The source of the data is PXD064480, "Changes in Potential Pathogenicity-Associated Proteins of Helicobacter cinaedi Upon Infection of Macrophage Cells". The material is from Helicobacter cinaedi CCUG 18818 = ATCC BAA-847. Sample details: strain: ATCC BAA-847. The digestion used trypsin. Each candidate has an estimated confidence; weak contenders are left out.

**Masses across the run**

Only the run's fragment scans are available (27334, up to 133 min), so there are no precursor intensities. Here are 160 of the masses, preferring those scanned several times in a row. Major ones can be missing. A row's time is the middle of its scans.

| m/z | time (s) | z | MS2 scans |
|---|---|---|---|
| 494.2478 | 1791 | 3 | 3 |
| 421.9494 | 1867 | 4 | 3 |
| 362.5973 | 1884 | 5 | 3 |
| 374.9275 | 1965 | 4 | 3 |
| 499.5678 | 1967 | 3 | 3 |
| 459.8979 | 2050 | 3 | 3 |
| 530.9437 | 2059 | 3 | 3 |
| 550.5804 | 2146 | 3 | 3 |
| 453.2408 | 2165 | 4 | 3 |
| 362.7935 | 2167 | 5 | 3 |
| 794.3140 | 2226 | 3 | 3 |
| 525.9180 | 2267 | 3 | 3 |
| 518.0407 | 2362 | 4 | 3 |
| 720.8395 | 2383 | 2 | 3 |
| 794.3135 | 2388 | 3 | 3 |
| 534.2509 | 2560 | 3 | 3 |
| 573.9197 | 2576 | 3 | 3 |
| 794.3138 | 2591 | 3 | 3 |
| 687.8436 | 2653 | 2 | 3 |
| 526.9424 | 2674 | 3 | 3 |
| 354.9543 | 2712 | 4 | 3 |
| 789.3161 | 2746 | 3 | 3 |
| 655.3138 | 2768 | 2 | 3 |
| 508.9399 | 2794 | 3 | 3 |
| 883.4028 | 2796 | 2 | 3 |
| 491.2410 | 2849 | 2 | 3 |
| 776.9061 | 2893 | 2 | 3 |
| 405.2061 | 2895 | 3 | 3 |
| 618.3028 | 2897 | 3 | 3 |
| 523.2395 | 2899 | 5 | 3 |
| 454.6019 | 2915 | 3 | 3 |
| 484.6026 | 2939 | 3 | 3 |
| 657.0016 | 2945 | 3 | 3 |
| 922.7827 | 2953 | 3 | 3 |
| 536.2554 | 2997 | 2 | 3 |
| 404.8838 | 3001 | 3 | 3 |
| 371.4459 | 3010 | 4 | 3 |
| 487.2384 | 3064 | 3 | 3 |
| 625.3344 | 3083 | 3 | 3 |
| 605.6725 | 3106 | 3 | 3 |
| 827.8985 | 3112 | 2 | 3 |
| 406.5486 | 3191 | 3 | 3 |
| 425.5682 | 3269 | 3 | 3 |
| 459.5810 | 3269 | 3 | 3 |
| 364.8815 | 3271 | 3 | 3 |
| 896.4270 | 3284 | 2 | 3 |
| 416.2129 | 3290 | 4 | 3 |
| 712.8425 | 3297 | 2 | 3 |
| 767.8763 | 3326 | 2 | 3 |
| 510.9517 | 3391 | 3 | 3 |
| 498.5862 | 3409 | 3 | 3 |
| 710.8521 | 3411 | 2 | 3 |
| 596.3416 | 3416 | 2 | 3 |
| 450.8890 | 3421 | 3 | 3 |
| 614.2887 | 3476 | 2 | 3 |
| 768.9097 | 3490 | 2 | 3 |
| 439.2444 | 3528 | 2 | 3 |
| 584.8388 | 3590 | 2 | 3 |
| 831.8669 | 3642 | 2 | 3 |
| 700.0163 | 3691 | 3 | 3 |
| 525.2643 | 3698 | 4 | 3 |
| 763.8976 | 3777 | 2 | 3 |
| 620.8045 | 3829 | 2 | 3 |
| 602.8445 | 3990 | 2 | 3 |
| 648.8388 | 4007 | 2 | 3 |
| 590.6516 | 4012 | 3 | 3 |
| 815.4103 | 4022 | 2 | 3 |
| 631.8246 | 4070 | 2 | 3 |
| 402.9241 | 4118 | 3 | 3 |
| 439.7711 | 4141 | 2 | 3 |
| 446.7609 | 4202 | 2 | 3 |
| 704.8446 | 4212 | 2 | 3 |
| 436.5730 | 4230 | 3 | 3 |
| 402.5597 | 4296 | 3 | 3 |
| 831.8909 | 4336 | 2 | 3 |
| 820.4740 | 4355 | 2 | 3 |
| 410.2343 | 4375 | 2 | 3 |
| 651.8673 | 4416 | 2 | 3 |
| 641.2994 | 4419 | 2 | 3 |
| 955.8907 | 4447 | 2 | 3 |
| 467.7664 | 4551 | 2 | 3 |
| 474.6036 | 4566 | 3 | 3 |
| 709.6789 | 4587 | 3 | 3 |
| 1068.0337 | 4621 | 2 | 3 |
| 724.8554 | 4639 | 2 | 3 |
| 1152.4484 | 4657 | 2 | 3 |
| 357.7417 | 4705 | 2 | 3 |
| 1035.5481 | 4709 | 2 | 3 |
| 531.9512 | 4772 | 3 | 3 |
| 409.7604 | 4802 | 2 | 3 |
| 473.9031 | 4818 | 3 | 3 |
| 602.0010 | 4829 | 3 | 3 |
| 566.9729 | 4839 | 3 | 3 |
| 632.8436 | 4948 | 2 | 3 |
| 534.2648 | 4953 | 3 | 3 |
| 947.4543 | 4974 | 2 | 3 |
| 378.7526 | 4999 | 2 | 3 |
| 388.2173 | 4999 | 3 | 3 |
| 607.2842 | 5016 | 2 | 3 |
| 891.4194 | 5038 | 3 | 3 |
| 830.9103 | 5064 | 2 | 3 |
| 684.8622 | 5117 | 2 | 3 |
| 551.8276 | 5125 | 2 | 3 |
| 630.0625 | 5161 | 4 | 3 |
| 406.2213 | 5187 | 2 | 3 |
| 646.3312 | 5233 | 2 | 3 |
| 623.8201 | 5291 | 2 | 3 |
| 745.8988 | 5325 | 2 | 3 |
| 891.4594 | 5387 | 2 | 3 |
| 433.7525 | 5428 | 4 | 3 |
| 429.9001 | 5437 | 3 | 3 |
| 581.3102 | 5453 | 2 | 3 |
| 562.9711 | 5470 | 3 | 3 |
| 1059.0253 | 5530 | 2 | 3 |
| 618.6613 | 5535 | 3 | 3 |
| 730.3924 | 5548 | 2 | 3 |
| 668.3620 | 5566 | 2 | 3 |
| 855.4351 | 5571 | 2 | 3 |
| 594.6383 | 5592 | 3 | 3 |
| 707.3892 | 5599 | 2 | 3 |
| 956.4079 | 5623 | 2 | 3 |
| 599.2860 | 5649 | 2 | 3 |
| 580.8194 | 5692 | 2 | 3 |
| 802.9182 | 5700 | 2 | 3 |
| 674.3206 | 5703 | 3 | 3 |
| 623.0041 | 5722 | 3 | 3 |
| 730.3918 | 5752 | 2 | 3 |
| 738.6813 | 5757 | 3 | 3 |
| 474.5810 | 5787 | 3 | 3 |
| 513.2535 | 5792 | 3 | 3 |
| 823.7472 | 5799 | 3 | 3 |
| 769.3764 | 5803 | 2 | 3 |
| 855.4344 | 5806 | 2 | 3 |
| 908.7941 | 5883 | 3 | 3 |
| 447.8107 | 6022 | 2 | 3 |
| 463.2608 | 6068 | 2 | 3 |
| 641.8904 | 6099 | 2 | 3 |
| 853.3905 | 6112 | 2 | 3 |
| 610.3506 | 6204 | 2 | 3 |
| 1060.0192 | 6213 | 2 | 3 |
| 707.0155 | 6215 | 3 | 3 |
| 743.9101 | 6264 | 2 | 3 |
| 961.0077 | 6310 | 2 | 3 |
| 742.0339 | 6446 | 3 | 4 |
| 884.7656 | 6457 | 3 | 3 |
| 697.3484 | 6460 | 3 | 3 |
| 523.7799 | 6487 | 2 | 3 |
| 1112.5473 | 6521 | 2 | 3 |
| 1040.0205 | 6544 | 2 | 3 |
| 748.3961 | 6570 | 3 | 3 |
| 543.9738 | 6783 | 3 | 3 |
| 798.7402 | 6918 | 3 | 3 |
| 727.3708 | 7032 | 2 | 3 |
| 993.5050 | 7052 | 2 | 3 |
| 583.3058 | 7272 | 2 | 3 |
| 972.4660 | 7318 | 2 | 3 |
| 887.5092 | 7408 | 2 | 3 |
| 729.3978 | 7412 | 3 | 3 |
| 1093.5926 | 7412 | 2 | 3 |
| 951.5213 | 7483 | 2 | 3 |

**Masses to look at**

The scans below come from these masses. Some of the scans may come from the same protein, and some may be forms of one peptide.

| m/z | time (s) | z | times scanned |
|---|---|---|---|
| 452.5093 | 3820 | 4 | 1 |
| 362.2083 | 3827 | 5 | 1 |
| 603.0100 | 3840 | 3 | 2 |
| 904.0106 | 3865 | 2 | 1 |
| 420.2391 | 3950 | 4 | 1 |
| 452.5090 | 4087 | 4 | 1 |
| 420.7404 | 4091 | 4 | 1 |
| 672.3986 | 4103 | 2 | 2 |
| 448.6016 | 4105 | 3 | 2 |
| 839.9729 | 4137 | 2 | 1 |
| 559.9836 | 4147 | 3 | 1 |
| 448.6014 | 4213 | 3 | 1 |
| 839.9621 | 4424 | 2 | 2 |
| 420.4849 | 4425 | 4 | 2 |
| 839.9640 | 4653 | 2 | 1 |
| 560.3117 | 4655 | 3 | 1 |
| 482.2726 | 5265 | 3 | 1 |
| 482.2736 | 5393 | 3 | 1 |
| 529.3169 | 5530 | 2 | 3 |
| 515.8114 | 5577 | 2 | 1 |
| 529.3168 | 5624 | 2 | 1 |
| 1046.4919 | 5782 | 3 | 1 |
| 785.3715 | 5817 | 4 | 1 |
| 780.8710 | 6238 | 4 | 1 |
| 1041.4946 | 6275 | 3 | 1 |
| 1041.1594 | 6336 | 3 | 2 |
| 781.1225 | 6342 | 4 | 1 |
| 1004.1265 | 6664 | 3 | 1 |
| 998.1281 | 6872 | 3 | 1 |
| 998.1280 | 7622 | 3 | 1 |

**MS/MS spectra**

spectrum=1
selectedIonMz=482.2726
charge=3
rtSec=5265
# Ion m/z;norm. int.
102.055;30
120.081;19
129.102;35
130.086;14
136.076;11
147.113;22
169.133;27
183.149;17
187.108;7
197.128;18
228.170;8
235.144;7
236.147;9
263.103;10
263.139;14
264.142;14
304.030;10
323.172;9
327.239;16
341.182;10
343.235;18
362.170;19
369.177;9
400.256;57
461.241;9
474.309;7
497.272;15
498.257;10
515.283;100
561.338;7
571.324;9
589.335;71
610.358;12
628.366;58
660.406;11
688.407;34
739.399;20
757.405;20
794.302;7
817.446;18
Interpreted peaks: 147.113 is y1 +K | 343.235 is y3 +PV | 400.256 is y4 +G | 515.283 is y5 +N[+0.9840] | 628.366 is y6 +L | 757.405 is y7 +E | 228.170 is b2 +KV | 327.239 is b3 +V | 474.309 is b4 +F | 589.335 is b5 +D | 688.407 is b6 +V | 817.446 is b7 +E | 129.102 is y1-H2O | 130.086 is y1-NH3 | 498.257 is y5-NH3 | 739.399 is y7-H2O | 571.324 is b5-H2O | 561.338 is a5 | 660.406 is a6 | 169.133 is int PV-CO | 197.128 is int PV | 263.103 is int FD | 362.170 is int VFD | 369.177 is int N[+0.9840]GPV | 461.241 is int VVFD | 102.055 is Imm-E | 120.081 is Imm-F
Likeliest peptide: KVVFDVELN[+0.9840]GPVK (confidence 99%)
Source protein: YceI-like domain protein (HCBAA847_0086, A0AAI8QF86)

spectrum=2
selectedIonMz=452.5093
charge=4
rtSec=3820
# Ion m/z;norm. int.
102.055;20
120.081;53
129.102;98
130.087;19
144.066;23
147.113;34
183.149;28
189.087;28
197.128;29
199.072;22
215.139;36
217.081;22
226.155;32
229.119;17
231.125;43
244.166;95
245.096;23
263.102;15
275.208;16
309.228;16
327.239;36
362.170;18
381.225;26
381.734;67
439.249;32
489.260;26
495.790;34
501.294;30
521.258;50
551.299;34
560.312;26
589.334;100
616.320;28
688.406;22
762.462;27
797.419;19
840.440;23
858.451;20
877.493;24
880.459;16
Relative to scan 1, the neutral mass is about 362.21 Da heavier. Recurring here: that scan's b3, b5, b6 and y1. Moved by the same mass: that scan's y4 to 762.462 (y7 here), y5 to 877.493 (y8 here).
Interpreted peaks: 147.113 is y1 +K | 244.166 is y2 +P | 381.225 is y3 +H | 762.462 is y7 | 381.734 is y7(2+) | 877.493 is y8 +N[+0.9840] | 439.249 is y8(2+) | 495.790 is y9(2+) +L | 560.312 is y10(2+) +E | 327.239 is b3 +KVV | 589.334 is b5 +FD | 688.406 is b6 +V | 129.102 is y1-H2O | 130.087 is y1-NH3 | 226.155 is y2-H2O | 309.228 is b3-H2O | 197.128 is int PV | 229.119 is int VE | 263.102 is int FD | 362.170 is int VFD | 102.055 is Imm-E | 120.081 is Imm-F
Likeliest peptide: KVVFDVELN[+0.9840]GPVKHPK (confidence 99%)
Source protein: YceI-like domain protein (HCBAA847_0086, A0AAI8QF86)

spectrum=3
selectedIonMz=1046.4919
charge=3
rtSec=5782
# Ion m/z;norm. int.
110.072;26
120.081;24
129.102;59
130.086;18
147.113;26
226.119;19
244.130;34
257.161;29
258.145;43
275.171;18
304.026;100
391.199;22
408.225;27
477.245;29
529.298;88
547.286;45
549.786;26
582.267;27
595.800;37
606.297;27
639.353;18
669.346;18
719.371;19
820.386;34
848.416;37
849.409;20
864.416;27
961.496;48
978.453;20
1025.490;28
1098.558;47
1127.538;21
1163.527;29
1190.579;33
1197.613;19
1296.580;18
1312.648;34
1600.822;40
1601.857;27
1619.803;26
Interpreted peaks: 147.113 is y1 +K | 275.171 is y2 +Q | 477.245 is y4 +AM | 606.297 is y5 +E | 719.371 is y6 +L | 848.416 is y7 +E | 961.496 is y8 +I | 1098.558 is y9 +H | 549.786 is y9(2+) | 1197.613 is y10 +V | 1312.648 is y11 +D | 864.416 is y15(2+) | 244.130 is b2 +KD | 391.199 is b3 +F | 547.286 is b5 +GV | 820.386 is b8 +GTD | 978.453 is b10 +TG | 1163.527 is b12 +NA | 582.267 is b12(2+) | 129.102 is y1-H2O | 130.086 is y1-NH3 | 257.161 is y2-H2O | 258.145 is y2-NH3 | 226.119 is b2-H2O | 110.072 is Imm-H | 120.081 is Imm-F
Likeliest peptide: KDFGVGTDTGNAM[+15.9949]VSDNVDVHIELEAMQK isolated at M+1 (confidence 99%)
Source protein: YceI-like domain protein (HCBAA847_0086, A0AAI8QF86)

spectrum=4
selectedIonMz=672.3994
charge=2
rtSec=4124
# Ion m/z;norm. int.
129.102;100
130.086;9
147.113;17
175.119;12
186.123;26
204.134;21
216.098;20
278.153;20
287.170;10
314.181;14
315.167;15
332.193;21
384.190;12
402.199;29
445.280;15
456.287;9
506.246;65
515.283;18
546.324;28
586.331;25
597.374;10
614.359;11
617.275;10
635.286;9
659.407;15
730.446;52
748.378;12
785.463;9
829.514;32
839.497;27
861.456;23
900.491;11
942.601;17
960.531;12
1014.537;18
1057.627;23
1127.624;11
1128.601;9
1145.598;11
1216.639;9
Interpreted peaks: 147.113 is y1 +K | 204.134 is y2 +G | 332.193 is y3 +Q | 445.280 is y4 +L | 546.324 is y5 +T | 659.407 is y6 +I | 730.446 is y7 +A | 829.514 is y8 +V | 942.601 is y9 +L | 1057.627 is y10 +D | 287.170 is b3 +TGK | 402.199 is b4 +D | 515.283 is b5 +L | 129.102 is y1-H2O | 130.086 is y1-NH3 | 186.123 is y2-H2O | 315.167 is y3-NH3 | 384.190 is b4-H2O
Likeliest peptide: TGKDLVAITLQGK (confidence 99%)
Source protein: YceI-like domain protein (HCBAA847_0086, A0AAI8QF86)
Probable second peptide in the scan: KANAVLLEPMMK [z=2] - 278.153 is y2 | 314.181 is b3 | 506.246 is y4 | 597.374 is b6 | 635.286 is y5 | 748.378 is y6 | 839.497 is b8 | 861.456 is y7 | 960.531 is y8 | 1216.639 is y11

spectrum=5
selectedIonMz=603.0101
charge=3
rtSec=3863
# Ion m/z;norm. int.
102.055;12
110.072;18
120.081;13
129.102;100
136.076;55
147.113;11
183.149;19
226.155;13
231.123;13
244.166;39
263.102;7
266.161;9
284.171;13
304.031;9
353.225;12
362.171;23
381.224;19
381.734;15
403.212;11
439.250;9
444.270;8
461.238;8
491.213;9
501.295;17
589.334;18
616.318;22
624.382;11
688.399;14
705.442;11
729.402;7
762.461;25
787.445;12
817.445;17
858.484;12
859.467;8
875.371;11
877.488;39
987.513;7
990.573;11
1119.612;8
Same neutral mass as scan 2, at another charge. The peaks in common include scan 2's b6, y1, y2, y3, y7, y7(2+), y8 and y8(2+).
Interpreted peaks: 147.113 is y1 +K | 244.166 is y2 +P | 381.224 is y3 +H | 705.442 is y6 +PVK | 353.225 is y6(2+) | 762.461 is y7 +G | 381.734 is y7(2+) | 877.488 is y8 +N[+0.9840] | 439.250 is y8(2+) | 990.573 is y9 +L | 1119.612 is y10 +E | 589.334 is b5 | 688.399 is b6 +V | 817.445 is b7 +E | 129.102 is y1-H2O | 226.155 is y2-H2O | 263.102 is int FD | 266.161 is int KH | 362.171 is int VFD | 461.238 is int VVFD | 491.213 is int FDVE | 102.055 is Imm-E | 110.072 is Imm-H | 120.081 is Imm-F
Likeliest peptide: KVVFDVELN[+0.9840]GPVKHPK (confidence 99%)
Source protein: YceI-like domain protein (HCBAA847_0086, A0AAI8QF86)

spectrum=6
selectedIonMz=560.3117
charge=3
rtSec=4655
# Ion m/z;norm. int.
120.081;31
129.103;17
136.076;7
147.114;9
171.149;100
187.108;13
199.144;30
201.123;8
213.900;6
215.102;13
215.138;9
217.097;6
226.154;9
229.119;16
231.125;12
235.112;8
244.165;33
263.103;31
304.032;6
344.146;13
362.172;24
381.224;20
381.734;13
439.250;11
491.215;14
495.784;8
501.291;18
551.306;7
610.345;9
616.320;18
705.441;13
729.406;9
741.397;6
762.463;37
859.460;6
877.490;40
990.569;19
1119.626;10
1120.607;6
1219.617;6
Relative to scan 2, the neutral mass is about 128.09 Da lighter. The peaks in common include scan 2's y1, y2, y3, y7, y7(2+), y8 and y8(2+). Shifted by that mass: scan 2's b3 to 199.144 (b2 here).
Interpreted peaks: 147.114 is y1 +K | 244.165 is y2 +P | 381.224 is y3 +H | 705.441 is y6 +PVK | 762.463 is y7 +G | 381.734 is y7(2+) | 877.490 is y8 +N[+0.9840] | 439.250 is y8(2+) | 990.569 is y9 +L | 1119.626 is y10 +E | 199.144 is b2 +VV | 129.103 is y1-H2O | 226.154 is y2-H2O | 551.306 is y10-H2O(2+) | 171.149 is a2 | 187.108 is int DV-CO | 201.123 is int VE-CO | 215.102 is int DV | 229.119 is int VE | 263.103 is int FD | 344.146 is int DVE | 362.172 is int VFD | 491.215 is int FDVE | 120.081 is Imm-F
Likeliest peptide: VVFDVELN[+0.9840]GPVKHPK (confidence 99%)
Source protein: YceI-like domain protein (HCBAA847_0086, A0AAI8QF86)

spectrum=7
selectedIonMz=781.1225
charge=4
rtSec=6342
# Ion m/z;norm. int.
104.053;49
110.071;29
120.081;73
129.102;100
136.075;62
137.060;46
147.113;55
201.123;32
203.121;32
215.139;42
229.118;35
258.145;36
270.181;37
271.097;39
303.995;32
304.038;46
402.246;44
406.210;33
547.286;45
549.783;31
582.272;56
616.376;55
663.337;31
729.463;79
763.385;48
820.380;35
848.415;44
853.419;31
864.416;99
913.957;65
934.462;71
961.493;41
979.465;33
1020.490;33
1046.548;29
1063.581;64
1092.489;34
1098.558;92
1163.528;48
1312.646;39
Interpreted peaks: 147.113 is y1 +K | 406.210 is y3 +MQ | 848.415 is y7 | 961.493 is y8 +I | 1098.558 is y9 +H | 549.783 is y9(2+) | 1312.646 is y11 +DV | 763.385 is y13(2+) +NV | 864.416 is y15(2+) +SD | 913.957 is y16(2+) +V | 979.465 is y17(2+) +M | 547.286 is b5 | 820.380 is b8 +GTD | 1092.489 is b11 +TGN | 1163.528 is b12 +A | 582.272 is b12(2+) | 129.102 is y1-H2O | 258.145 is y2-NH3 | 104.053 is Imm-M | 110.071 is Imm-H | 120.081 is Imm-F
Likeliest peptide: KDFGVGTDTGNAMVSDNVDVHIELEAMQK isolated at M+1 (confidence 90%)
Source protein: YceI-like domain protein (HCBAA847_0086, A0AAI8QF86)

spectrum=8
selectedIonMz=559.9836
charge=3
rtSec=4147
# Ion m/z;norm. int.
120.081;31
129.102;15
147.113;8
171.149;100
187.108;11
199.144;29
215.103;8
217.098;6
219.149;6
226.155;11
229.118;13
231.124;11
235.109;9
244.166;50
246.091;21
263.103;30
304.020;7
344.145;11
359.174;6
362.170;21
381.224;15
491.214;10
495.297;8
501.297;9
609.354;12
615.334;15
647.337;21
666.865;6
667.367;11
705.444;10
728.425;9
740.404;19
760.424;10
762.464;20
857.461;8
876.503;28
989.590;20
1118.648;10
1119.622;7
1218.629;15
Relative to scan 6, the neutral mass is about 0.98 Da lighter. Recurring here: that scan's b2, y1, y2, y3, y6 and y7. Moved by the same mass: that scan's y8 to 876.503, y9 to 989.590, y10 to 1118.648.
Interpreted peaks: 147.113 is y1 +K | 244.166 is y2 +P | 381.224 is y3 +H | 705.444 is y6 +PVK | 762.464 is y7 +G | 876.503 is y8 +N | 989.590 is y9 +L | 495.297 is y9(2+) | 1118.648 is y10 +E | 609.354 is y11(2+) +V | 666.865 is y12(2+) +D | 740.404 is y13(2+) +F | 199.144 is b2 +VV | 129.102 is y1-H2O | 226.155 is y2-H2O | 171.149 is a2 | 187.108 is int DV-CO | 215.103 is int DV | 229.118 is int VE | 235.109 is int FD-CO | 263.103 is int FD | 344.145 is int DVE | 362.170 is int VFD | 491.214 is int FDVE | 120.081 is Imm-F
Likeliest peptide: VVFDVELNGPVKHPK (confidence 99%)
Source protein: YceI-like domain protein (HCBAA847_0086, A0AAI8QF86)

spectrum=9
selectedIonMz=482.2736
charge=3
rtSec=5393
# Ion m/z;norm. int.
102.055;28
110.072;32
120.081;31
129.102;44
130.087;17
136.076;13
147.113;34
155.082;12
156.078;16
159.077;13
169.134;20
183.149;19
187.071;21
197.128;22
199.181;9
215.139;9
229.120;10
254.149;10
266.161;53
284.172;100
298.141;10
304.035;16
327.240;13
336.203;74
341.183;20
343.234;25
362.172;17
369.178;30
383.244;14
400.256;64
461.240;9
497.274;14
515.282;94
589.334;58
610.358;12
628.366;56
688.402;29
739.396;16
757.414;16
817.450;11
Same precursor as scan 1, but 2 min later. Recurring here: that scan's b6, b7, y1, y3, y4, y5, y6 and y7.
Interpreted peaks: 147.113 is y1 +K | 343.234 is y3 +PV | 400.256 is y4 +G | 515.282 is y5 +N[+0.9840] | 628.366 is y6 +L | 757.414 is y7 +E | 327.240 is b3 +KVV | 589.334 is b5 +FD | 688.402 is b6 +V | 817.450 is b7 +E | 129.102 is y1-H2O | 130.087 is y1-NH3 | 739.396 is y7-H2O | 155.082 is int GP | 169.134 is int PV-CO | 197.128 is int PV | 229.120 is int VE | 254.149 is int GPV | 362.172 is int VFD | 369.178 is int N[+0.9840]GPV | 461.240 is int VVFD | 102.055 is Imm-E | 120.081 is Imm-F
Likeliest peptide: KVVFDVELN[+0.9840]GPVK (confidence 99%)
Source protein: YceI-like domain protein (HCBAA847_0086, A0AAI8QF86)

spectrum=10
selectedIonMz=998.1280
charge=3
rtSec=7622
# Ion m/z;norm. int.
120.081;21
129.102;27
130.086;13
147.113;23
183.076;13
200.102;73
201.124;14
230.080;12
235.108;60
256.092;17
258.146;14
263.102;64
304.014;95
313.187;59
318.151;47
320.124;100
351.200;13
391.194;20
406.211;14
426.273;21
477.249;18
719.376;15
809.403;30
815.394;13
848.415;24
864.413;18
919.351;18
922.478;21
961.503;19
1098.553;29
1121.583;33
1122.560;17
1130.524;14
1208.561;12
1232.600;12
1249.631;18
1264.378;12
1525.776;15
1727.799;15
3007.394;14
Interpreted peaks: 147.113 is y1 +K | 406.211 is y3 +MQ | 477.249 is y4 +A | 719.376 is y6 +LE | 848.415 is y7 +E | 961.503 is y8 +I | 1098.553 is y9 +H | 1525.776 is y13 | 1727.799 is y15 +SD | 864.413 is y15(2+) | 1208.561 is y22(2+) | 263.102 is b2 +DF | 320.124 is b3 +G | 129.102 is y1-H2O | 130.086 is y1-NH3 | 258.146 is y2-NH3 | 235.108 is a2 | 318.151 is int MVS | 120.081 is Imm-F
Likeliest peptide: DFGVGTDTGNAMVSDNVDVHIELEAMQK (confidence 90%)
Source protein: YceI-like domain protein (HCBAA847_0086, A0AAI8QF86)
Probable second peptide in the scan: AQILPGDDASNFDLSSLQAQLSEELGFK [z=3] - 200.102 is b2 | 313.187 is b3 | 351.200 is y3 | 426.273 is b4 | 809.403 is y7 | 1121.583 is y10

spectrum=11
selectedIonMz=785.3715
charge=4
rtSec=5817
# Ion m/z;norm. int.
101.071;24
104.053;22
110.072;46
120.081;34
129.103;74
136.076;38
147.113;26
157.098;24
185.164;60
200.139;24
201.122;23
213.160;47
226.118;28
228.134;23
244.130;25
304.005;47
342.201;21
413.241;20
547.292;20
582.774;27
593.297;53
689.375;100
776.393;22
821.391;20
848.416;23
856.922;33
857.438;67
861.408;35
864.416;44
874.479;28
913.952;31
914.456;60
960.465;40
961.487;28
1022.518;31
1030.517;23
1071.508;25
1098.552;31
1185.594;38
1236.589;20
Interpreted peaks: 147.113 is y1 +K | 848.416 is y7 | 961.487 is y8 +I | 1098.552 is y9 +H | 864.416 is y15(2+) | 913.952 is y16(2+) +V | 244.130 is b2 +KD | 547.292 is b5 +FGV | 129.103 is y1-H2O | 1071.508 is y19-NH3(2+) | 226.118 is b2-H2O | 101.071 is Imm-Q | 104.053 is Imm-M | 110.072 is Imm-H | 120.081 is Imm-F | 914.456 is y16(2+) M+1
Likeliest peptide: KDFGVGTDTGNAM[+15.9949]VSDNVDVHIELEAMQK isolated at M+2 (confidence 90%)
Source protein: YceI-like domain protein (HCBAA847_0086, A0AAI8QF86)

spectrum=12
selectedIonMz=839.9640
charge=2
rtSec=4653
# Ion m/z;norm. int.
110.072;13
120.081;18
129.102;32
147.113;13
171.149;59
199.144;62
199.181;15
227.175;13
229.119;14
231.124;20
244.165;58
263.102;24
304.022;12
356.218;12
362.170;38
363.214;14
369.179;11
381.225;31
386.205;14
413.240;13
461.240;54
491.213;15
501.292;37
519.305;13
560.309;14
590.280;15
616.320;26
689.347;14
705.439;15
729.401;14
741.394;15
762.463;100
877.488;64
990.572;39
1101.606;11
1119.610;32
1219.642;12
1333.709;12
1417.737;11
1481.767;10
The same neutral mass as scan 6, in a different charge state and at about the same time. Recurring here: that scan's y1, y2, y3, y6, y7, y8, y9 and y10.
Interpreted peaks: 147.113 is y1 +K | 244.165 is y2 +P | 381.225 is y3 +H | 705.439 is y6 +PVK | 762.463 is y7 +G | 877.488 is y8 +N[+0.9840] | 990.572 is y9 +L | 1119.610 is y10 +E | 1333.709 is y12 +DV | 199.144 is b2 +VV | 461.240 is b4 +FD | 560.309 is b5 +V | 689.347 is b6 +E | 129.102 is y1-H2O | 363.214 is y3-H2O | 1101.606 is y10-H2O | 1417.737 is b13-H2O | 171.149 is a2 | 229.119 is int VE | 263.102 is int FD | 362.170 is int VFD | 369.179 is int N[+0.9840]GPV | 491.213 is int FDVE | 110.072 is Imm-H | 120.081 is Imm-F
Likeliest peptide: VVFDVELN[+0.9840]GPVKHPK (confidence 99%)
Source protein: YceI-like domain protein (HCBAA847_0086, A0AAI8QF86)

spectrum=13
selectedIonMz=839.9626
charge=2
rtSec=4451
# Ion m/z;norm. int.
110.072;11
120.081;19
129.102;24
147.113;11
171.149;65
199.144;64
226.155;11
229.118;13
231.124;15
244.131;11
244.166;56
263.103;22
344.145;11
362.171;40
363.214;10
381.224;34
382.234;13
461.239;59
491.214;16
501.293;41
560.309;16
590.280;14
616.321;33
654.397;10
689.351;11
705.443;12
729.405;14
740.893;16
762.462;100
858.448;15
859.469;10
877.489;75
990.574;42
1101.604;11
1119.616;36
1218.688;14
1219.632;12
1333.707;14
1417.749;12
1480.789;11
Same neutral mass as scan 6, at another charge, but 3 min earlier. Recurring here: that scan's y1, y2, y3, y6, y7, y8, y9 and y10.
Interpreted peaks: 147.113 is y1 +K | 244.166 is y2 +P | 381.224 is y3 +H | 705.443 is y6 +PVK | 762.462 is y7 +G | 877.489 is y8 +N[+0.9840] | 990.574 is y9 +L | 1119.616 is y10 +E | 1218.688 is y11 +V | 1333.707 is y12 +D | 1480.789 is y13 +F | 740.893 is y13(2+) | 199.144 is b2 +VV | 461.239 is b4 +FD | 560.309 is b5 +V | 689.351 is b6 +E | 129.102 is y1-H2O | 226.155 is y2-H2O | 363.214 is y3-H2O | 1101.604 is y10-H2O | 1417.749 is b13-H2O | 171.149 is a2 | 229.118 is int VE | 263.103 is int FD | 344.145 is int DVE | 362.171 is int VFD | 491.214 is int FDVE | 110.072 is Imm-H | 120.081 is Imm-F
Likeliest peptide: VVFDVELN[+0.9840]GPVKHPK (confidence 99%)
Source protein: YceI-like domain protein (HCBAA847_0086, A0AAI8QF86)

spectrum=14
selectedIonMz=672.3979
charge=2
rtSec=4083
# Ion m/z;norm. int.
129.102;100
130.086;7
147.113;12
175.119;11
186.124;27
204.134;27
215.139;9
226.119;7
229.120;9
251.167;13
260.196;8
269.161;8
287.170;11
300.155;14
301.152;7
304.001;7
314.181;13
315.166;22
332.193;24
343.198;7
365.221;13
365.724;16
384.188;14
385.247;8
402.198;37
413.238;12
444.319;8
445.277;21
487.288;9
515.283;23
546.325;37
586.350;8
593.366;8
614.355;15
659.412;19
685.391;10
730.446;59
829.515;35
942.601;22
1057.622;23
The same precursor as scan 4. Recurring here: that scan's y3, y4, y5, y6, y7, y8, y9 and y10.
Interpreted peaks: 147.113 is y1 +K | 204.134 is y2 +G | 332.193 is y3 +Q | 445.277 is y4 +L | 546.325 is y5 +T | 659.412 is y6 +I | 730.446 is y7 +A | 365.724 is y7(2+) | 829.515 is y8 +V | 942.601 is y9 +L | 1057.622 is y10 +D | 593.366 is y11(2+) +K | 287.170 is b3 +TGK | 402.198 is b4 +D | 515.283 is b5 +L | 614.355 is b6 +V | 685.391 is b7 +A | 343.198 is b7(2+) | 129.102 is y1-H2O | 130.086 is y1-NH3 | 186.124 is y2-H2O | 314.181 is y3-H2O | 315.166 is y3-NH3 | 269.161 is b3-H2O | 384.188 is b4-H2O | 487.288 is a5 | 215.139 is int IT | 229.120 is int DL | 301.152 is int GKD | 385.247 is int VAIT
Likeliest peptide: TGKDLVAITLQGK (confidence 99%)
Source protein: YceI-like domain protein (HCBAA847_0086, A0AAI8QF86)

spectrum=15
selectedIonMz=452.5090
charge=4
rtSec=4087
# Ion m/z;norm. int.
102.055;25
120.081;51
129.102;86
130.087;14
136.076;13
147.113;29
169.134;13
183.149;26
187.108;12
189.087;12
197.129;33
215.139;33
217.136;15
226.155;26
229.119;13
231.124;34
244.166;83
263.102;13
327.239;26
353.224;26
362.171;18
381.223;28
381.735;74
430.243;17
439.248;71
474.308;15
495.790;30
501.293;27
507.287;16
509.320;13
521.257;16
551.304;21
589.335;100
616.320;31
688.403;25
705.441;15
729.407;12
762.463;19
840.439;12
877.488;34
Same precursor as scan 2, but 4 min later. Shared peaks include that scan's y1, y2, y3, y7, y7(2+), y8, y8(2+) and y9(2+).
Interpreted peaks: 147.113 is y1 +K | 244.166 is y2 +P | 381.223 is y3 +H | 509.320 is y4 +K | 705.441 is y6 +PV | 353.224 is y6(2+) | 762.463 is y7 +G | 381.735 is y7(2+) | 877.488 is y8 +N[+0.9840] | 439.248 is y8(2+) | 495.790 is y9(2+) +L | 327.239 is b3 +KVV | 474.308 is b4 +F | 589.335 is b5 +D | 688.403 is b6 +V | 129.102 is y1-H2O | 130.087 is y1-NH3 | 226.155 is y2-H2O | 551.304 is y10-H2O(2+) | 169.134 is int PV-CO | 197.129 is int PV | 229.119 is int VE | 263.102 is int FD | 362.171 is int VFD | 102.055 is Imm-E | 120.081 is Imm-F
Likeliest peptide: KVVFDVELN[+0.9840]GPVKHPK (confidence 99%)
Source protein: YceI-like domain protein (HCBAA847_0086, A0AAI8QF86)

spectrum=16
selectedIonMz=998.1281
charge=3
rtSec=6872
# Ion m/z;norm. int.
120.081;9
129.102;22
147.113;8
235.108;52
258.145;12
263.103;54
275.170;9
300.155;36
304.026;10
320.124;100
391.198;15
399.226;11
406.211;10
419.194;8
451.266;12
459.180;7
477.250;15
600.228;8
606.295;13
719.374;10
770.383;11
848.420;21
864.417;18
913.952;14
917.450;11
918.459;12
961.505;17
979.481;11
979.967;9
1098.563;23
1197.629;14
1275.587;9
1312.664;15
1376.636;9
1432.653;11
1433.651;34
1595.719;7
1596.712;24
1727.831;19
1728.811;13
The same precursor as scan 10, but 13 min earlier. Shared peaks include that scan's y3, y4, y6, y7, y8, y9, y15 and y15(2+).
Interpreted peaks: 147.113 is y1 +K | 275.170 is y2 +Q | 406.211 is y3 +M | 477.250 is y4 +A | 606.295 is y5 +E | 719.374 is y6 +L | 848.420 is y7 +E | 961.505 is y8 +I | 1098.563 is y9 +H | 1197.629 is y10 +V | 1312.664 is y11 +D | 1727.831 is y15 | 864.417 is y15(2+) | 913.952 is y16(2+) +V | 979.481 is y17(2+) +M | 263.103 is b2 +DF | 320.124 is b3 +G | 419.194 is b4 +V | 129.102 is y1-H2O | 258.145 is y2-NH3 | 235.108 is a2 | 391.198 is a4 | 120.081 is Imm-F
Likeliest peptide: DFGVGTDTGNAMVSDNVDVHIELEAMQK (confidence 99%)
Source protein: YceI-like domain protein (HCBAA847_0086, A0AAI8QF86)

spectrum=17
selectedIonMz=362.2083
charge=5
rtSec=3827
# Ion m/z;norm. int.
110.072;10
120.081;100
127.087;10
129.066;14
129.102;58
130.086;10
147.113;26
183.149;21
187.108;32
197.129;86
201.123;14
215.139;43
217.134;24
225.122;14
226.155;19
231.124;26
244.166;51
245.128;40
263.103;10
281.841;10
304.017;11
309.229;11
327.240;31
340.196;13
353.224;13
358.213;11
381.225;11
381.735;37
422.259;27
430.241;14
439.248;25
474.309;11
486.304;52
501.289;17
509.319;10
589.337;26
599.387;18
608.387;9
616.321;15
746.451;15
Same neutral mass as scan 15, in a different charge state, but 4 min earlier. The peaks in common include that scan's b5, y1, y2, y3, y4, y6(2+), y7(2+) and y8(2+).
Interpreted peaks: 147.113 is y1 +K | 244.166 is y2 +P | 381.225 is y3 +H | 509.319 is y4 +K | 608.387 is y5 +V | 353.224 is y6(2+) +P | 381.735 is y7(2+) +G | 439.248 is y8(2+) +N[+0.9840] | 327.240 is b3 +KVV | 474.309 is b4 +F | 589.337 is b5 +D | 129.102 is y1-H2O | 130.086 is y1-NH3 | 226.155 is y2-H2O | 309.229 is b3-H2O | 110.072 is Imm-H | 120.081 is Imm-F
Likeliest peptide: KVVFDVELN[+0.9840]GPVKHPK (confidence 99%)
Source protein: YceI-like domain protein (HCBAA847_0086, A0AAI8QF86)

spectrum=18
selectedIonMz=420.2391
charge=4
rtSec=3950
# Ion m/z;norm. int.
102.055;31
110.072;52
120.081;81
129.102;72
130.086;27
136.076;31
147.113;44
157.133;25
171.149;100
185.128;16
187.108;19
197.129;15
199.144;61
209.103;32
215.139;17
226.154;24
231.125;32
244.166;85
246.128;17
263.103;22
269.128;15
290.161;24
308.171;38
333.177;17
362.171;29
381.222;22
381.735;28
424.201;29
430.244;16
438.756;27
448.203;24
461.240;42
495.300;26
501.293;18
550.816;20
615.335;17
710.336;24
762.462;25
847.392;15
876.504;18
The same neutral mass as scan 8, in a different charge state, but 3 min earlier. The peaks in common include that scan's b2, y1, y2, y3, y7, y8 and y9(2+).
Interpreted peaks: 147.113 is y1 +K | 244.166 is y2 +P | 381.222 is y3 +H | 762.462 is y7 | 381.735 is y7(2+) | 876.504 is y8 +N | 438.756 is y8(2+) | 495.300 is y9(2+) +L | 199.144 is b2 +VV | 461.240 is b4 +FD | 129.102 is y1-H2O | 130.086 is y1-NH3 | 226.154 is y2-H2O | 430.244 is y8-NH3(2+) | 550.816 is y10-H2O(2+) | 171.149 is a2 | 197.129 is int PV | 263.103 is int FD | 362.171 is int VFD | 102.055 is Imm-E | 110.072 is Imm-H | 120.081 is Imm-F
Likeliest peptide: VVFDVELNGPVKHPK (confidence 99%)
Source protein: YceI-like domain protein (HCBAA847_0086, A0AAI8QF86)

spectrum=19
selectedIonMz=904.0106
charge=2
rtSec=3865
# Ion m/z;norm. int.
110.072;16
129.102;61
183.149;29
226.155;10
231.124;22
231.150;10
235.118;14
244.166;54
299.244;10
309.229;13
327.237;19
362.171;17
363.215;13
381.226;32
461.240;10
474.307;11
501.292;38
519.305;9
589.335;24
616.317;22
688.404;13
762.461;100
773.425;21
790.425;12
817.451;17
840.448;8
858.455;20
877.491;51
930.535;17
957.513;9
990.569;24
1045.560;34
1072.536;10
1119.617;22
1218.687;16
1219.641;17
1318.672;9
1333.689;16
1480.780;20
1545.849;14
The same neutral mass as scan 15, in a different charge state, but 4 min earlier. Recurring here: scan 15's b3, b4, b5, b6, y2, y3, y7 and y8.
Interpreted peaks: 244.166 is y2 +PK | 381.226 is y3 +H | 762.461 is y7 | 877.491 is y8 +N[+0.9840] | 990.569 is y9 +L | 1119.617 is y10 +E | 1218.687 is y11 +V | 1480.780 is y13 +FD | 790.425 is y14(2+) +V | 327.237 is b3 +KVV | 474.307 is b4 +F | 589.335 is b5 +D | 688.404 is b6 +V | 817.451 is b7 +E | 930.535 is b8 +L | 1045.560 is b9 +N[+0.9840] | 129.102 is y1-H2O | 226.155 is y2-H2O | 363.215 is y3-H2O | 309.229 is b3-H2O | 1545.849 is b14-H2O | 773.425 is b14-H2O(2+) | 299.244 is a3 | 235.118 is int HP | 362.171 is int VFD | 461.240 is int VVFD | 110.072 is Imm-H
Likeliest peptide: KVVFDVELN[+0.9840]GPVKHPK (confidence 99%)
Source protein: YceI-like domain protein (HCBAA847_0086, A0AAI8QF86)

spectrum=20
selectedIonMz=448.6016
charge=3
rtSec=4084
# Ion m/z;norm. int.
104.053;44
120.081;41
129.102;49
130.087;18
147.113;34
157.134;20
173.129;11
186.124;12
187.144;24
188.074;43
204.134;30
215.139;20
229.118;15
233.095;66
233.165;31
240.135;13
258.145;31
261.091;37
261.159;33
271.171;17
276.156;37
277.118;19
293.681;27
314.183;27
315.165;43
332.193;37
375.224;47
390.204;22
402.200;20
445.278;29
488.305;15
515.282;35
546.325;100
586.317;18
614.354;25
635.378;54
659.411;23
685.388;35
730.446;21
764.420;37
Same neutral mass as scan 4, at another charge. Recurring here: that scan's b5, y1, y2, y3, y4, y5, y6 and y7.
Interpreted peaks: 147.113 is y1 +K | 204.134 is y2 +G | 332.193 is y3 +Q | 445.278 is y4 +L | 546.325 is y5 +T | 659.411 is y6 +I | 730.446 is y7 +A | 402.200 is b4 | 515.282 is b5 +L | 258.145 is b5(2+) | 614.354 is b6 +V | 685.388 is b7 +A | 129.102 is y1-H2O | 130.087 is y1-NH3 | 186.124 is y2-H2O | 314.183 is y3-H2O | 315.165 is y3-NH3
Likeliest peptide: TGKDLVAITLQGK (confidence 99%)
Source protein: YceI-like domain protein (HCBAA847_0086, A0AAI8QF86)
Probable second peptide in the scan: MEFIVEK [z=2] - 261.091 is b2 | 276.156 is y2 | 375.224 is y3 | 488.305 is y4 | 635.378 is y5 | 764.420 is y6

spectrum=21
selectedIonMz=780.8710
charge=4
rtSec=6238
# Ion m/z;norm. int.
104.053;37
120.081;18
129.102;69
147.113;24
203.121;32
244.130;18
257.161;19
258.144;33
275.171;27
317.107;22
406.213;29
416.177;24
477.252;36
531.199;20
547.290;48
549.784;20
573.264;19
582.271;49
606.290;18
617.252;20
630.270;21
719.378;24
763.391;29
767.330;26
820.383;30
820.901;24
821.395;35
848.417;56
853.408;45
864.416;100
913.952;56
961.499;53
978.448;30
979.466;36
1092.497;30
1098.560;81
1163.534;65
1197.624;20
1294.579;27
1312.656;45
Compared with scan 16, this peptide measures about 128.09 Da heavier. Recurring here: scan 16's y7, y8, y9, y10, y11, y15(2+), y16(2+) and y17(2+). Moved by the same mass: scan 16's b4 to 547.290 (b5 here).
Interpreted peaks: 147.113 is y1 +K | 275.171 is y2 +Q | 406.213 is y3 +M | 477.252 is y4 +A | 606.290 is y5 +E | 719.378 is y6 +L | 848.417 is y7 +E | 961.499 is y8 +I | 1098.560 is y9 +H | 549.784 is y9(2+) | 1197.624 is y10 +V | 1312.656 is y11 +D | 763.391 is y13(2+) +NV | 820.901 is y14(2+) +D | 864.416 is y15(2+) +S | 913.952 is y16(2+) +V | 979.466 is y17(2+) +M | 244.130 is b2 +KD | 547.290 is b5 +FGV | 820.383 is b8 +GTD | 978.448 is b10 +TG | 1092.497 is b11 +N | 1163.534 is b12 +A | 582.271 is b12(2+) | 1294.579 is b13 +M | 129.102 is y1-H2O | 257.161 is y2-H2O | 258.144 is y2-NH3 | 573.264 is b12-H2O(2+) | 317.107 is int SDN | 416.177 is int VSDN | 104.053 is Imm-M | 120.081 is Imm-F
Likeliest peptide: KDFGVGTDTGNAMVSDNVDVHIELEAMQK (confidence 99%)
Source protein: YceI-like domain protein (HCBAA847_0086, A0AAI8QF86)

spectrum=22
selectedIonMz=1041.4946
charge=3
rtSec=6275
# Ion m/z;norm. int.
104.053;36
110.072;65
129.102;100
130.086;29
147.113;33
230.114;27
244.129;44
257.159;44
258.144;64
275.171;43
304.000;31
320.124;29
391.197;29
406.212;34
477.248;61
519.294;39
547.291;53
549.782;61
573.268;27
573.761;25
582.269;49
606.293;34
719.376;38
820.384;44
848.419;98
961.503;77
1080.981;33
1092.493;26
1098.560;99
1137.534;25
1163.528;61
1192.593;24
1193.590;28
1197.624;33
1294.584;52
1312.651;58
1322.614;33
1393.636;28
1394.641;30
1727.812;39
Interpreted peaks: 147.113 is y1 +K | 275.171 is y2 +Q | 406.212 is y3 +M | 477.248 is y4 +A | 606.293 is y5 +E | 719.376 is y6 +L | 848.419 is y7 +E | 961.503 is y8 +I | 1098.560 is y9 +H | 549.782 is y9(2+) | 1197.624 is y10 +V | 1312.651 is y11 +D | 1727.812 is y15 | 244.129 is b2 +KD | 391.197 is b3 +F | 547.291 is b5 +GV | 820.384 is b8 +GTD | 1092.493 is b11 +TGN | 1163.528 is b12 +A | 582.269 is b12(2+) | 1294.584 is b13 +M | 1393.636 is b14 +V | 1322.614 is b25(2+) | 129.102 is y1-H2O | 130.086 is y1-NH3 | 257.159 is y2-H2O | 258.144 is y2-NH3 | 573.268 is b12-H2O(2+) | 573.761 is b12-NH3(2+) | 519.294 is a5 | 320.124 is int DFG | 104.053 is Imm-M | 110.072 is Imm-H | 1394.641 is b14 M+1
Likeliest peptide: KDFGVGTDTGNAMVSDNVDVHIELEAMQK isolated at M+2 (confidence 99%)
Source protein: YceI-like domain protein (HCBAA847_0086, A0AAI8QF86)

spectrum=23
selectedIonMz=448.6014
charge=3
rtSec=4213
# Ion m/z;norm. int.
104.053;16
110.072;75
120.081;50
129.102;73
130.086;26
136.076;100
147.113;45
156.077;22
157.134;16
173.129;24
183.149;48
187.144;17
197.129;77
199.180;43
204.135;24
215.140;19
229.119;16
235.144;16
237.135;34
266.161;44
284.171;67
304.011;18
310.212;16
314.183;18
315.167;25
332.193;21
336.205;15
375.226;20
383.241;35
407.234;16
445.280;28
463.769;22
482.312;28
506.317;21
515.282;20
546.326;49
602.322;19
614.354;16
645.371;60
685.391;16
The same precursor as scan 20, but 2 min later. The peaks in common include scan 20's b5, b6, b7, y1, y2, y3, y4 and y5.
Interpreted peaks: 147.113 is y1 +K | 204.135 is y2 +G | 332.193 is y3 +Q | 445.280 is y4 +L | 546.326 is y5 +T | 515.282 is b5 | 614.354 is b6 +V | 685.391 is b7 +A | 129.102 is y1-H2O | 130.086 is y1-NH3 | 314.183 is y3-H2O | 315.167 is y3-NH3
Likeliest peptide: TGKDLVAITLQGK (confidence 99%)
Source protein: YceI-like domain protein (HCBAA847_0086, A0AAI8QF86)

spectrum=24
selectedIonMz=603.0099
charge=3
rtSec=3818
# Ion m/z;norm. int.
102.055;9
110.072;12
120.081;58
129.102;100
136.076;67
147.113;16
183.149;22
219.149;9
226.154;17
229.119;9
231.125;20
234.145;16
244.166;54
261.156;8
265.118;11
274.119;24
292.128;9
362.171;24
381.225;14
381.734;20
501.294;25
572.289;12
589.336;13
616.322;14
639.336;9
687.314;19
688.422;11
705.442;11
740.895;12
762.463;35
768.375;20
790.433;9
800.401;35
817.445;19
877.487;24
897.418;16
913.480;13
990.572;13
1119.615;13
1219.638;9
Same neutral mass as scan 2, in a different charge state and at about the same time. Shared peaks include scan 2's b5, y1, y2, y3, y7, y7(2+) and y8.
Interpreted peaks: 147.113 is y1 +K | 244.166 is y2 +P | 381.225 is y3 +H | 705.442 is y6 +PVK | 762.463 is y7 +G | 381.734 is y7(2+) | 877.487 is y8 +N[+0.9840] | 990.572 is y9 +L | 1119.615 is y10 +E | 740.895 is y13(2+) +FDV | 790.433 is y14(2+) +V | 589.336 is b5 | 817.445 is b7 +VE | 129.102 is y1-H2O | 226.154 is y2-H2O | 688.422 is y6-NH3 | 362.171 is int VFD | 102.055 is Imm-E | 110.072 is Imm-H | 120.081 is Imm-F
Likeliest peptide: KVVFDVELN[+0.9840]GPVKHPK (confidence 99%)
Source protein: YceI-like domain protein (HCBAA847_0086, A0AAI8QF86)

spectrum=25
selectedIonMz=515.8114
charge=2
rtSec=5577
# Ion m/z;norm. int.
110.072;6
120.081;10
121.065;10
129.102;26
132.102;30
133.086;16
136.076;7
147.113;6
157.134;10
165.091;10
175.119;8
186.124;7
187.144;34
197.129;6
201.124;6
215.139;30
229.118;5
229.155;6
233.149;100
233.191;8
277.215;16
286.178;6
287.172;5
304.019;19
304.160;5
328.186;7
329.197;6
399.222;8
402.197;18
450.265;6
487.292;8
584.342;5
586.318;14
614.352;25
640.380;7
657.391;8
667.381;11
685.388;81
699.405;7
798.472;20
Against scan 14, this peptide measures about 313.17 Da lighter. Recurring here: scan 14's b3, b4, b6 and b7. Shifted by that mass: that scan's y4 to 132.102 (y1 here), y5 to 233.149 (y2 here).
Interpreted peaks: 132.102 is y1 +L | 233.149 is y2 +T | 287.172 is b3 +TGK | 402.197 is b4 +D | 614.352 is b6 +LV | 685.388 is b7 +A | 798.472 is b8 +I | 450.265 is b9(2+) +T | 215.139 is y2-H2O | 667.381 is b7-H2O | 657.391 is a7 | 186.124 is int GK | 201.124 is int DL-CO | 229.118 is int DL | 286.178 is int AIT | 328.186 is int DLV | 399.222 is int DLVA
Likeliest peptide: TGKDLVAITL (confidence 99%)
Source protein: YceI-like domain protein (HCBAA847_0086, A0AAI8QF86)

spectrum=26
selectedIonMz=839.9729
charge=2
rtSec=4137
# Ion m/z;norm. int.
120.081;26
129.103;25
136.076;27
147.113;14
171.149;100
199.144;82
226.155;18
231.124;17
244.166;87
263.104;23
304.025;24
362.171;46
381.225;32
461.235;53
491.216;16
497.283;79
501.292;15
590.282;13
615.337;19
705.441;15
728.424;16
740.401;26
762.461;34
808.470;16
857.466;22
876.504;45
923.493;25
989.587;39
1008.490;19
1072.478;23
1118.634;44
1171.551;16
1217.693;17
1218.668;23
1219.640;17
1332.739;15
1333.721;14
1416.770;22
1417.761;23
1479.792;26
Interpreted peaks: 147.113 is y1 +K | 244.166 is y2 +P | 381.225 is y3 +H | 705.441 is y6 +PVK | 762.461 is y7 +G | 876.504 is y8 +N | 989.587 is y9 +L | 1118.634 is y10 +E | 1217.693 is y11 +V | 1332.739 is y12 +D | 1479.792 is y13 +F | 740.401 is y13(2+) | 199.144 is b2 +VV | 461.235 is b4 +FD | 129.103 is y1-H2O | 226.155 is y2-H2O | 1416.770 is b13-H2O | 1417.761 is b13-NH3 | 171.149 is a2 | 263.104 is int FD | 362.171 is int VFD | 491.216 is int FDVE | 120.081 is Imm-F
Likeliest peptide: VVFDVELNGPVKHPK isolated at M+1 (confidence 99%)
Source protein: YceI-like domain protein (HCBAA847_0086, A0AAI8QF86)

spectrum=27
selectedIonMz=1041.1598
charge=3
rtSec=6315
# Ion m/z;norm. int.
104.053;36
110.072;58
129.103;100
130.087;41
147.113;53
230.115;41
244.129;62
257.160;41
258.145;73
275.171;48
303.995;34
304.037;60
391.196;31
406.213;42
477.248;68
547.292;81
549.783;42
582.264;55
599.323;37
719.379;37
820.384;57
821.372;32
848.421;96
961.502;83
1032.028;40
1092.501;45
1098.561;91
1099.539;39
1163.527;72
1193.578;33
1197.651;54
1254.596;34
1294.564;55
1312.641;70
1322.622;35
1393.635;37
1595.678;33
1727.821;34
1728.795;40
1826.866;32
Interpreted peaks: 147.113 is y1 +K | 275.171 is y2 +Q | 406.213 is y3 +M | 477.248 is y4 +A | 719.379 is y6 +LE | 848.421 is y7 +E | 961.502 is y8 +I | 1098.561 is y9 +H | 549.783 is y9(2+) | 1197.651 is y10 +V | 599.323 is y10(2+) | 1312.641 is y11 +D | 1727.821 is y15 | 1826.866 is y16 +V | 244.129 is b2 +KD | 391.196 is b3 +F | 547.292 is b5 +GV | 820.384 is b8 +GTD | 1092.501 is b11 +TGN | 1163.527 is b12 +A | 582.264 is b12(2+) | 1294.564 is b13 +M | 1393.635 is b14 +V | 1595.678 is b16 +SD | 1322.622 is b25(2+) | 129.103 is y1-H2O | 130.087 is y1-NH3 | 257.160 is y2-H2O | 258.145 is y2-NH3 | 104.053 is Imm-M | 110.072 is Imm-H
Likeliest peptide: KDFGVGTDTGNAMVSDNVDVHIELEAMQK isolated at M+1 (confidence 99%)
Source protein: YceI-like domain protein (HCBAA847_0086, A0AAI8QF86)

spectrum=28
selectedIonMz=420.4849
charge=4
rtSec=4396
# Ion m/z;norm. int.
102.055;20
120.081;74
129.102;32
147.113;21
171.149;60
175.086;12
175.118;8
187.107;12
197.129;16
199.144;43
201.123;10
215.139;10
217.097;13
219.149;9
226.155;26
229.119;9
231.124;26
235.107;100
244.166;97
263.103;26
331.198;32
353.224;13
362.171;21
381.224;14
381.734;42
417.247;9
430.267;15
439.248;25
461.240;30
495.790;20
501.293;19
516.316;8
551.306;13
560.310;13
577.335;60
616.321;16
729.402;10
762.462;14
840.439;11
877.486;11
Same neutral mass as scan 13, at another charge. Recurring here: scan 13's b2, b4, b5, y1, y2, y3, y7 and y8.
Interpreted peaks: 147.113 is y1 +K | 244.166 is y2 +P | 381.224 is y3 +H | 353.224 is y6(2+) +PVK | 762.462 is y7 +G | 381.734 is y7(2+) | 877.486 is y8 +N[+0.9840] | 439.248 is y8(2+) | 495.790 is y9(2+) +L | 199.144 is b2 +VV | 461.240 is b4 +FD | 560.310 is b5 +V | 129.102 is y1-H2O | 226.155 is y2-H2O | 551.306 is y10-H2O(2+) | 171.149 is a2 | 197.129 is int PV | 201.123 is int VE-CO | 229.119 is int VE | 235.107 is int FD-CO | 263.103 is int FD | 362.171 is int VFD | 102.055 is Imm-E | 120.081 is Imm-F
Likeliest peptide: VVFDVELN[+0.9840]GPVKHPK (confidence 99%)
Source protein: YceI-like domain protein (HCBAA847_0086, A0AAI8QF86)

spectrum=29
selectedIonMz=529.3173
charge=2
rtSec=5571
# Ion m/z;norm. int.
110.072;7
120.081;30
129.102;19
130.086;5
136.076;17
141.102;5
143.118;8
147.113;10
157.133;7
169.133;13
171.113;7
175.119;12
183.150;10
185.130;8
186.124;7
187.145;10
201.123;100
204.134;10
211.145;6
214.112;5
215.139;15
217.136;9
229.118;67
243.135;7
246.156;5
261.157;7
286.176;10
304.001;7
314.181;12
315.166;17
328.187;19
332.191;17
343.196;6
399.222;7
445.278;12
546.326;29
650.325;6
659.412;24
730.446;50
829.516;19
Compared with scan 14, the neutral mass is about 286.16 Da lighter. Shared peaks include that scan's y1, y2, y3, y4, y5, y6, y7 and y8. Moved by the same mass: that scan's b5 to 229.118 (b2 here), b6 to 328.187 (b3 here), b7 to 399.222 (b4 here).
Interpreted peaks: 147.113 is y1 +K | 204.134 is y2 +G | 332.191 is y3 +Q | 445.278 is y4 +L | 546.326 is y5 +T | 659.412 is y6 +I | 730.446 is y7 +A | 829.516 is y8 +V | 229.118 is b2 +DL | 328.187 is b3 +V | 399.222 is b4 +A | 129.102 is y1-H2O | 130.086 is y1-NH3 | 186.124 is y2-H2O | 314.181 is y3-H2O | 315.166 is y3-NH3 | 201.123 is a2 | 143.118 is int VA-CO | 157.133 is int AI-CO | 171.113 is int VA | 185.130 is int AI | 187.145 is int IT-CO | 215.139 is int IT | 286.176 is int AIT | 343.196 is int TLQ
Likeliest peptide: DLVAITLQGK (confidence 99%)
Source protein: YceI-like domain protein (HCBAA847_0086, A0AAI8QF86)

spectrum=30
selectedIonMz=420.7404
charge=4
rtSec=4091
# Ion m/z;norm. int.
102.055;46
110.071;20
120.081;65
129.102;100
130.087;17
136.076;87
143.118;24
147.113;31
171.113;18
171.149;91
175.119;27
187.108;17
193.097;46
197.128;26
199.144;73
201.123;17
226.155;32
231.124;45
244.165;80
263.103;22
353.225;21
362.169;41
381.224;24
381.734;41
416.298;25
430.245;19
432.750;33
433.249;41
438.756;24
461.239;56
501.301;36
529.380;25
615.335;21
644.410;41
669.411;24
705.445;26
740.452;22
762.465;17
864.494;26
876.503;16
Interpreted peaks: 147.113 is y1 +K | 244.165 is y2 +P | 381.224 is y3 +H | 705.445 is y6 +PVK | 353.225 is y6(2+) | 762.465 is y7 +G | 381.734 is y7(2+) | 876.503 is y8 +N | 438.756 is y8(2+) | 199.144 is b2 +VV | 461.239 is b4 +FD | 129.102 is y1-H2O | 130.087 is y1-NH3 | 226.155 is y2-H2O | 430.245 is y8-NH3(2+) | 171.149 is a2 | 197.128 is int PV | 263.103 is int FD | 362.169 is int VFD | 102.055 is Imm-E | 110.071 is Imm-H | 120.081 is Imm-F
Likeliest peptide: VVFDVELNGPVKHPK isolated at M+2 (confidence 99%)
Source protein: YceI-like domain protein (HCBAA847_0086, A0AAI8QF86)

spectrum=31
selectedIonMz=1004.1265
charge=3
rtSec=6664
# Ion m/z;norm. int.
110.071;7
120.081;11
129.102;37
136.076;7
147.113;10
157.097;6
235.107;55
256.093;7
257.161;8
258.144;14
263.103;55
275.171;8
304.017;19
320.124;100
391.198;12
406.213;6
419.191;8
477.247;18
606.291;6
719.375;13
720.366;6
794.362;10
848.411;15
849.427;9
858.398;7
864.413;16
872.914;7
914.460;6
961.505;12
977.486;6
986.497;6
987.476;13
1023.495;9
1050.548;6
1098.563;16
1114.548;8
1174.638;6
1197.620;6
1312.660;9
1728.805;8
Interpreted peaks: 147.113 is y1 +K | 275.171 is y2 +Q | 406.213 is y3 +M | 477.247 is y4 +A | 606.291 is y5 +E | 719.375 is y6 +L | 848.411 is y7 +E | 961.505 is y8 +I | 1098.563 is y9 +H | 1197.620 is y10 +V | 1312.660 is y11 +D | 864.413 is y15(2+) | 987.476 is y17(2+) +M[+15.9949]V | 263.103 is b2 +DF | 320.124 is b3 +G | 419.191 is b4 +V | 129.102 is y1-H2O | 257.161 is y2-H2O | 258.144 is y2-NH3 | 235.107 is a2 | 391.198 is a4 | 157.097 is int GV | 110.071 is Imm-H | 120.081 is Imm-F
Likeliest peptide: DFGVGTDTGNAM[+15.9949]VSDNVDVHIELEAMQK isolated at M+2 (confidence 95%)
Source protein: YceI-like domain protein (HCBAA847_0086, A0AAI8QF86)

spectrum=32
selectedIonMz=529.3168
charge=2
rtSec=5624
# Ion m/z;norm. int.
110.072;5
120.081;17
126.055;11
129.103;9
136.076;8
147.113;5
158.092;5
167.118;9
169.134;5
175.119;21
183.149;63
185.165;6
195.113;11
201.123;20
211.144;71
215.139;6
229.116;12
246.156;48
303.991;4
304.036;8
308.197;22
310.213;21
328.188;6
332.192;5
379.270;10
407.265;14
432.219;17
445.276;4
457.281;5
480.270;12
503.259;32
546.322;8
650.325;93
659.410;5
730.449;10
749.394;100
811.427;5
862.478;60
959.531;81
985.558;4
Same precursor as scan 29. Recurring here: that scan's b2, b3, y1, y3, y4, y5, y6 and y7.
Interpreted peaks: 147.113 is y1 +K | 332.192 is y3 +QG | 445.276 is y4 +L | 546.322 is y5 +T | 659.410 is y6 +I | 730.449 is y7 +A | 229.116 is b2 +DL | 328.188 is b3 +V | 129.103 is y1-H2O | 201.123 is a2
Likeliest peptide: DLVAITLQGK (confidence 90%)
Source protein: YceI-like domain protein (HCBAA847_0086, A0AAI8QF86)

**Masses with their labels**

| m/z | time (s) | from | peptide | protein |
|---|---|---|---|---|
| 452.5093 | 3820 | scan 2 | KVVFDVELN[+0.9840]GPVKHPK | YceI-like domain protein (A0AAI8QF86) |
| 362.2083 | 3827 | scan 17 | KVVFDVELN[+0.9840]GPVKHPK | YceI-like domain protein (A0AAI8QF86) |
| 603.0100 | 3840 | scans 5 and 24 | KVVFDVELN[+0.9840]GPVKHPK | YceI-like domain protein (A0AAI8QF86) |
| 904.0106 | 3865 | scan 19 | KVVFDVELN[+0.9840]GPVKHPK | YceI-like domain protein (A0AAI8QF86) |
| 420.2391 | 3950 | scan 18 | VVFDVELNGPVKHPK | YceI-like domain protein (A0AAI8QF86) |
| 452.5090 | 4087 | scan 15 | KVVFDVELN[+0.9840]GPVKHPK | YceI-like domain protein (A0AAI8QF86) |
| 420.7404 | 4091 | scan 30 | VVFDVELNGPVKHPK isolated at M+2 | YceI-like domain protein (A0AAI8QF86) |
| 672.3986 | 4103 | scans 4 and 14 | TGKDLVAITLQGK | YceI-like domain protein (A0AAI8QF86) |
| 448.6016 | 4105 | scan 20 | TGKDLVAITLQGK | YceI-like domain protein (A0AAI8QF86) |
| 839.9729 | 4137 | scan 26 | VVFDVELNGPVKHPK isolated at M+1 | YceI-like domain protein (A0AAI8QF86) |
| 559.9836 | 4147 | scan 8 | VVFDVELNGPVKHPK | YceI-like domain protein (A0AAI8QF86) |
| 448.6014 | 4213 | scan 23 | TGKDLVAITLQGK | YceI-like domain protein (A0AAI8QF86) |
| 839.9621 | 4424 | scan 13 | VVFDVELN[+0.9840]GPVKHPK | YceI-like domain protein (A0AAI8QF86) |
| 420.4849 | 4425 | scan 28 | VVFDVELN[+0.9840]GPVKHPK | YceI-like domain protein (A0AAI8QF86) |
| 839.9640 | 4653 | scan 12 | VVFDVELN[+0.9840]GPVKHPK | YceI-like domain protein (A0AAI8QF86) |
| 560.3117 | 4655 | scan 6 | VVFDVELN[+0.9840]GPVKHPK | YceI-like domain protein (A0AAI8QF86) |
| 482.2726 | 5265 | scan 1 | KVVFDVELN[+0.9840]GPVK | YceI-like domain protein (A0AAI8QF86) |
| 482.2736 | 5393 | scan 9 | KVVFDVELN[+0.9840]GPVK | YceI-like domain protein (A0AAI8QF86) |
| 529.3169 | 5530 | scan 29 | DLVAITLQGK | YceI-like domain protein (A0AAI8QF86) |
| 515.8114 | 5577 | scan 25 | TGKDLVAITL | YceI-like domain protein (A0AAI8QF86) |
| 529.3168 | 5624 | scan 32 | DLVAITLQGK | YceI-like domain protein (A0AAI8QF86) |
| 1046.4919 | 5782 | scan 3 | KDFGVGTDTGNAM[+15.9949]VSDNVDVHIELEAMQK isolated at M+1 | YceI-like domain protein (A0AAI8QF86) |
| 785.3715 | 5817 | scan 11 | KDFGVGTDTGNAM[+15.9949]VSDNVDVHIELEAMQK isolated at M+2 | YceI-like domain protein (A0AAI8QF86) |
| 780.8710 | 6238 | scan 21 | KDFGVGTDTGNAMVSDNVDVHIELEAMQK | YceI-like domain protein (A0AAI8QF86) |
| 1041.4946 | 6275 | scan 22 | KDFGVGTDTGNAMVSDNVDVHIELEAMQK isolated at M+2 | YceI-like domain protein (A0AAI8QF86) |
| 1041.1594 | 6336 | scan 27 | KDFGVGTDTGNAMVSDNVDVHIELEAMQK isolated at M+1 | YceI-like domain protein (A0AAI8QF86) |
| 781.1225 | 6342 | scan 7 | KDFGVGTDTGNAMVSDNVDVHIELEAMQK isolated at M+1 | YceI-like domain protein (A0AAI8QF86) |
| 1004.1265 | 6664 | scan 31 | DFGVGTDTGNAM[+15.9949]VSDNVDVHIELEAMQK isolated at M+2 | YceI-like domain protein (A0AAI8QF86) |
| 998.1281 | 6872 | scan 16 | DFGVGTDTGNAMVSDNVDVHIELEAMQK | YceI-like domain protein (A0AAI8QF86) |
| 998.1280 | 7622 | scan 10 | DFGVGTDTGNAMVSDNVDVHIELEAMQK | YceI-like domain protein (A0AAI8QF86) |

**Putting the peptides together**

- Scans 1, 2, 3, 4, 5, 6, 7, 8, 9, 10, 11, 12, 13, 14, 15, 16, 17, 18, 19, 20, 21, 22, 23, 24, 25, 26, 27, 28, 29, 30, 31 and 32: 8 peptides of YceI-like domain protein (HCBAA847_0086, A0AAI8QF86). These scans cover residues 123-151 and 155-183 of its 183 residues.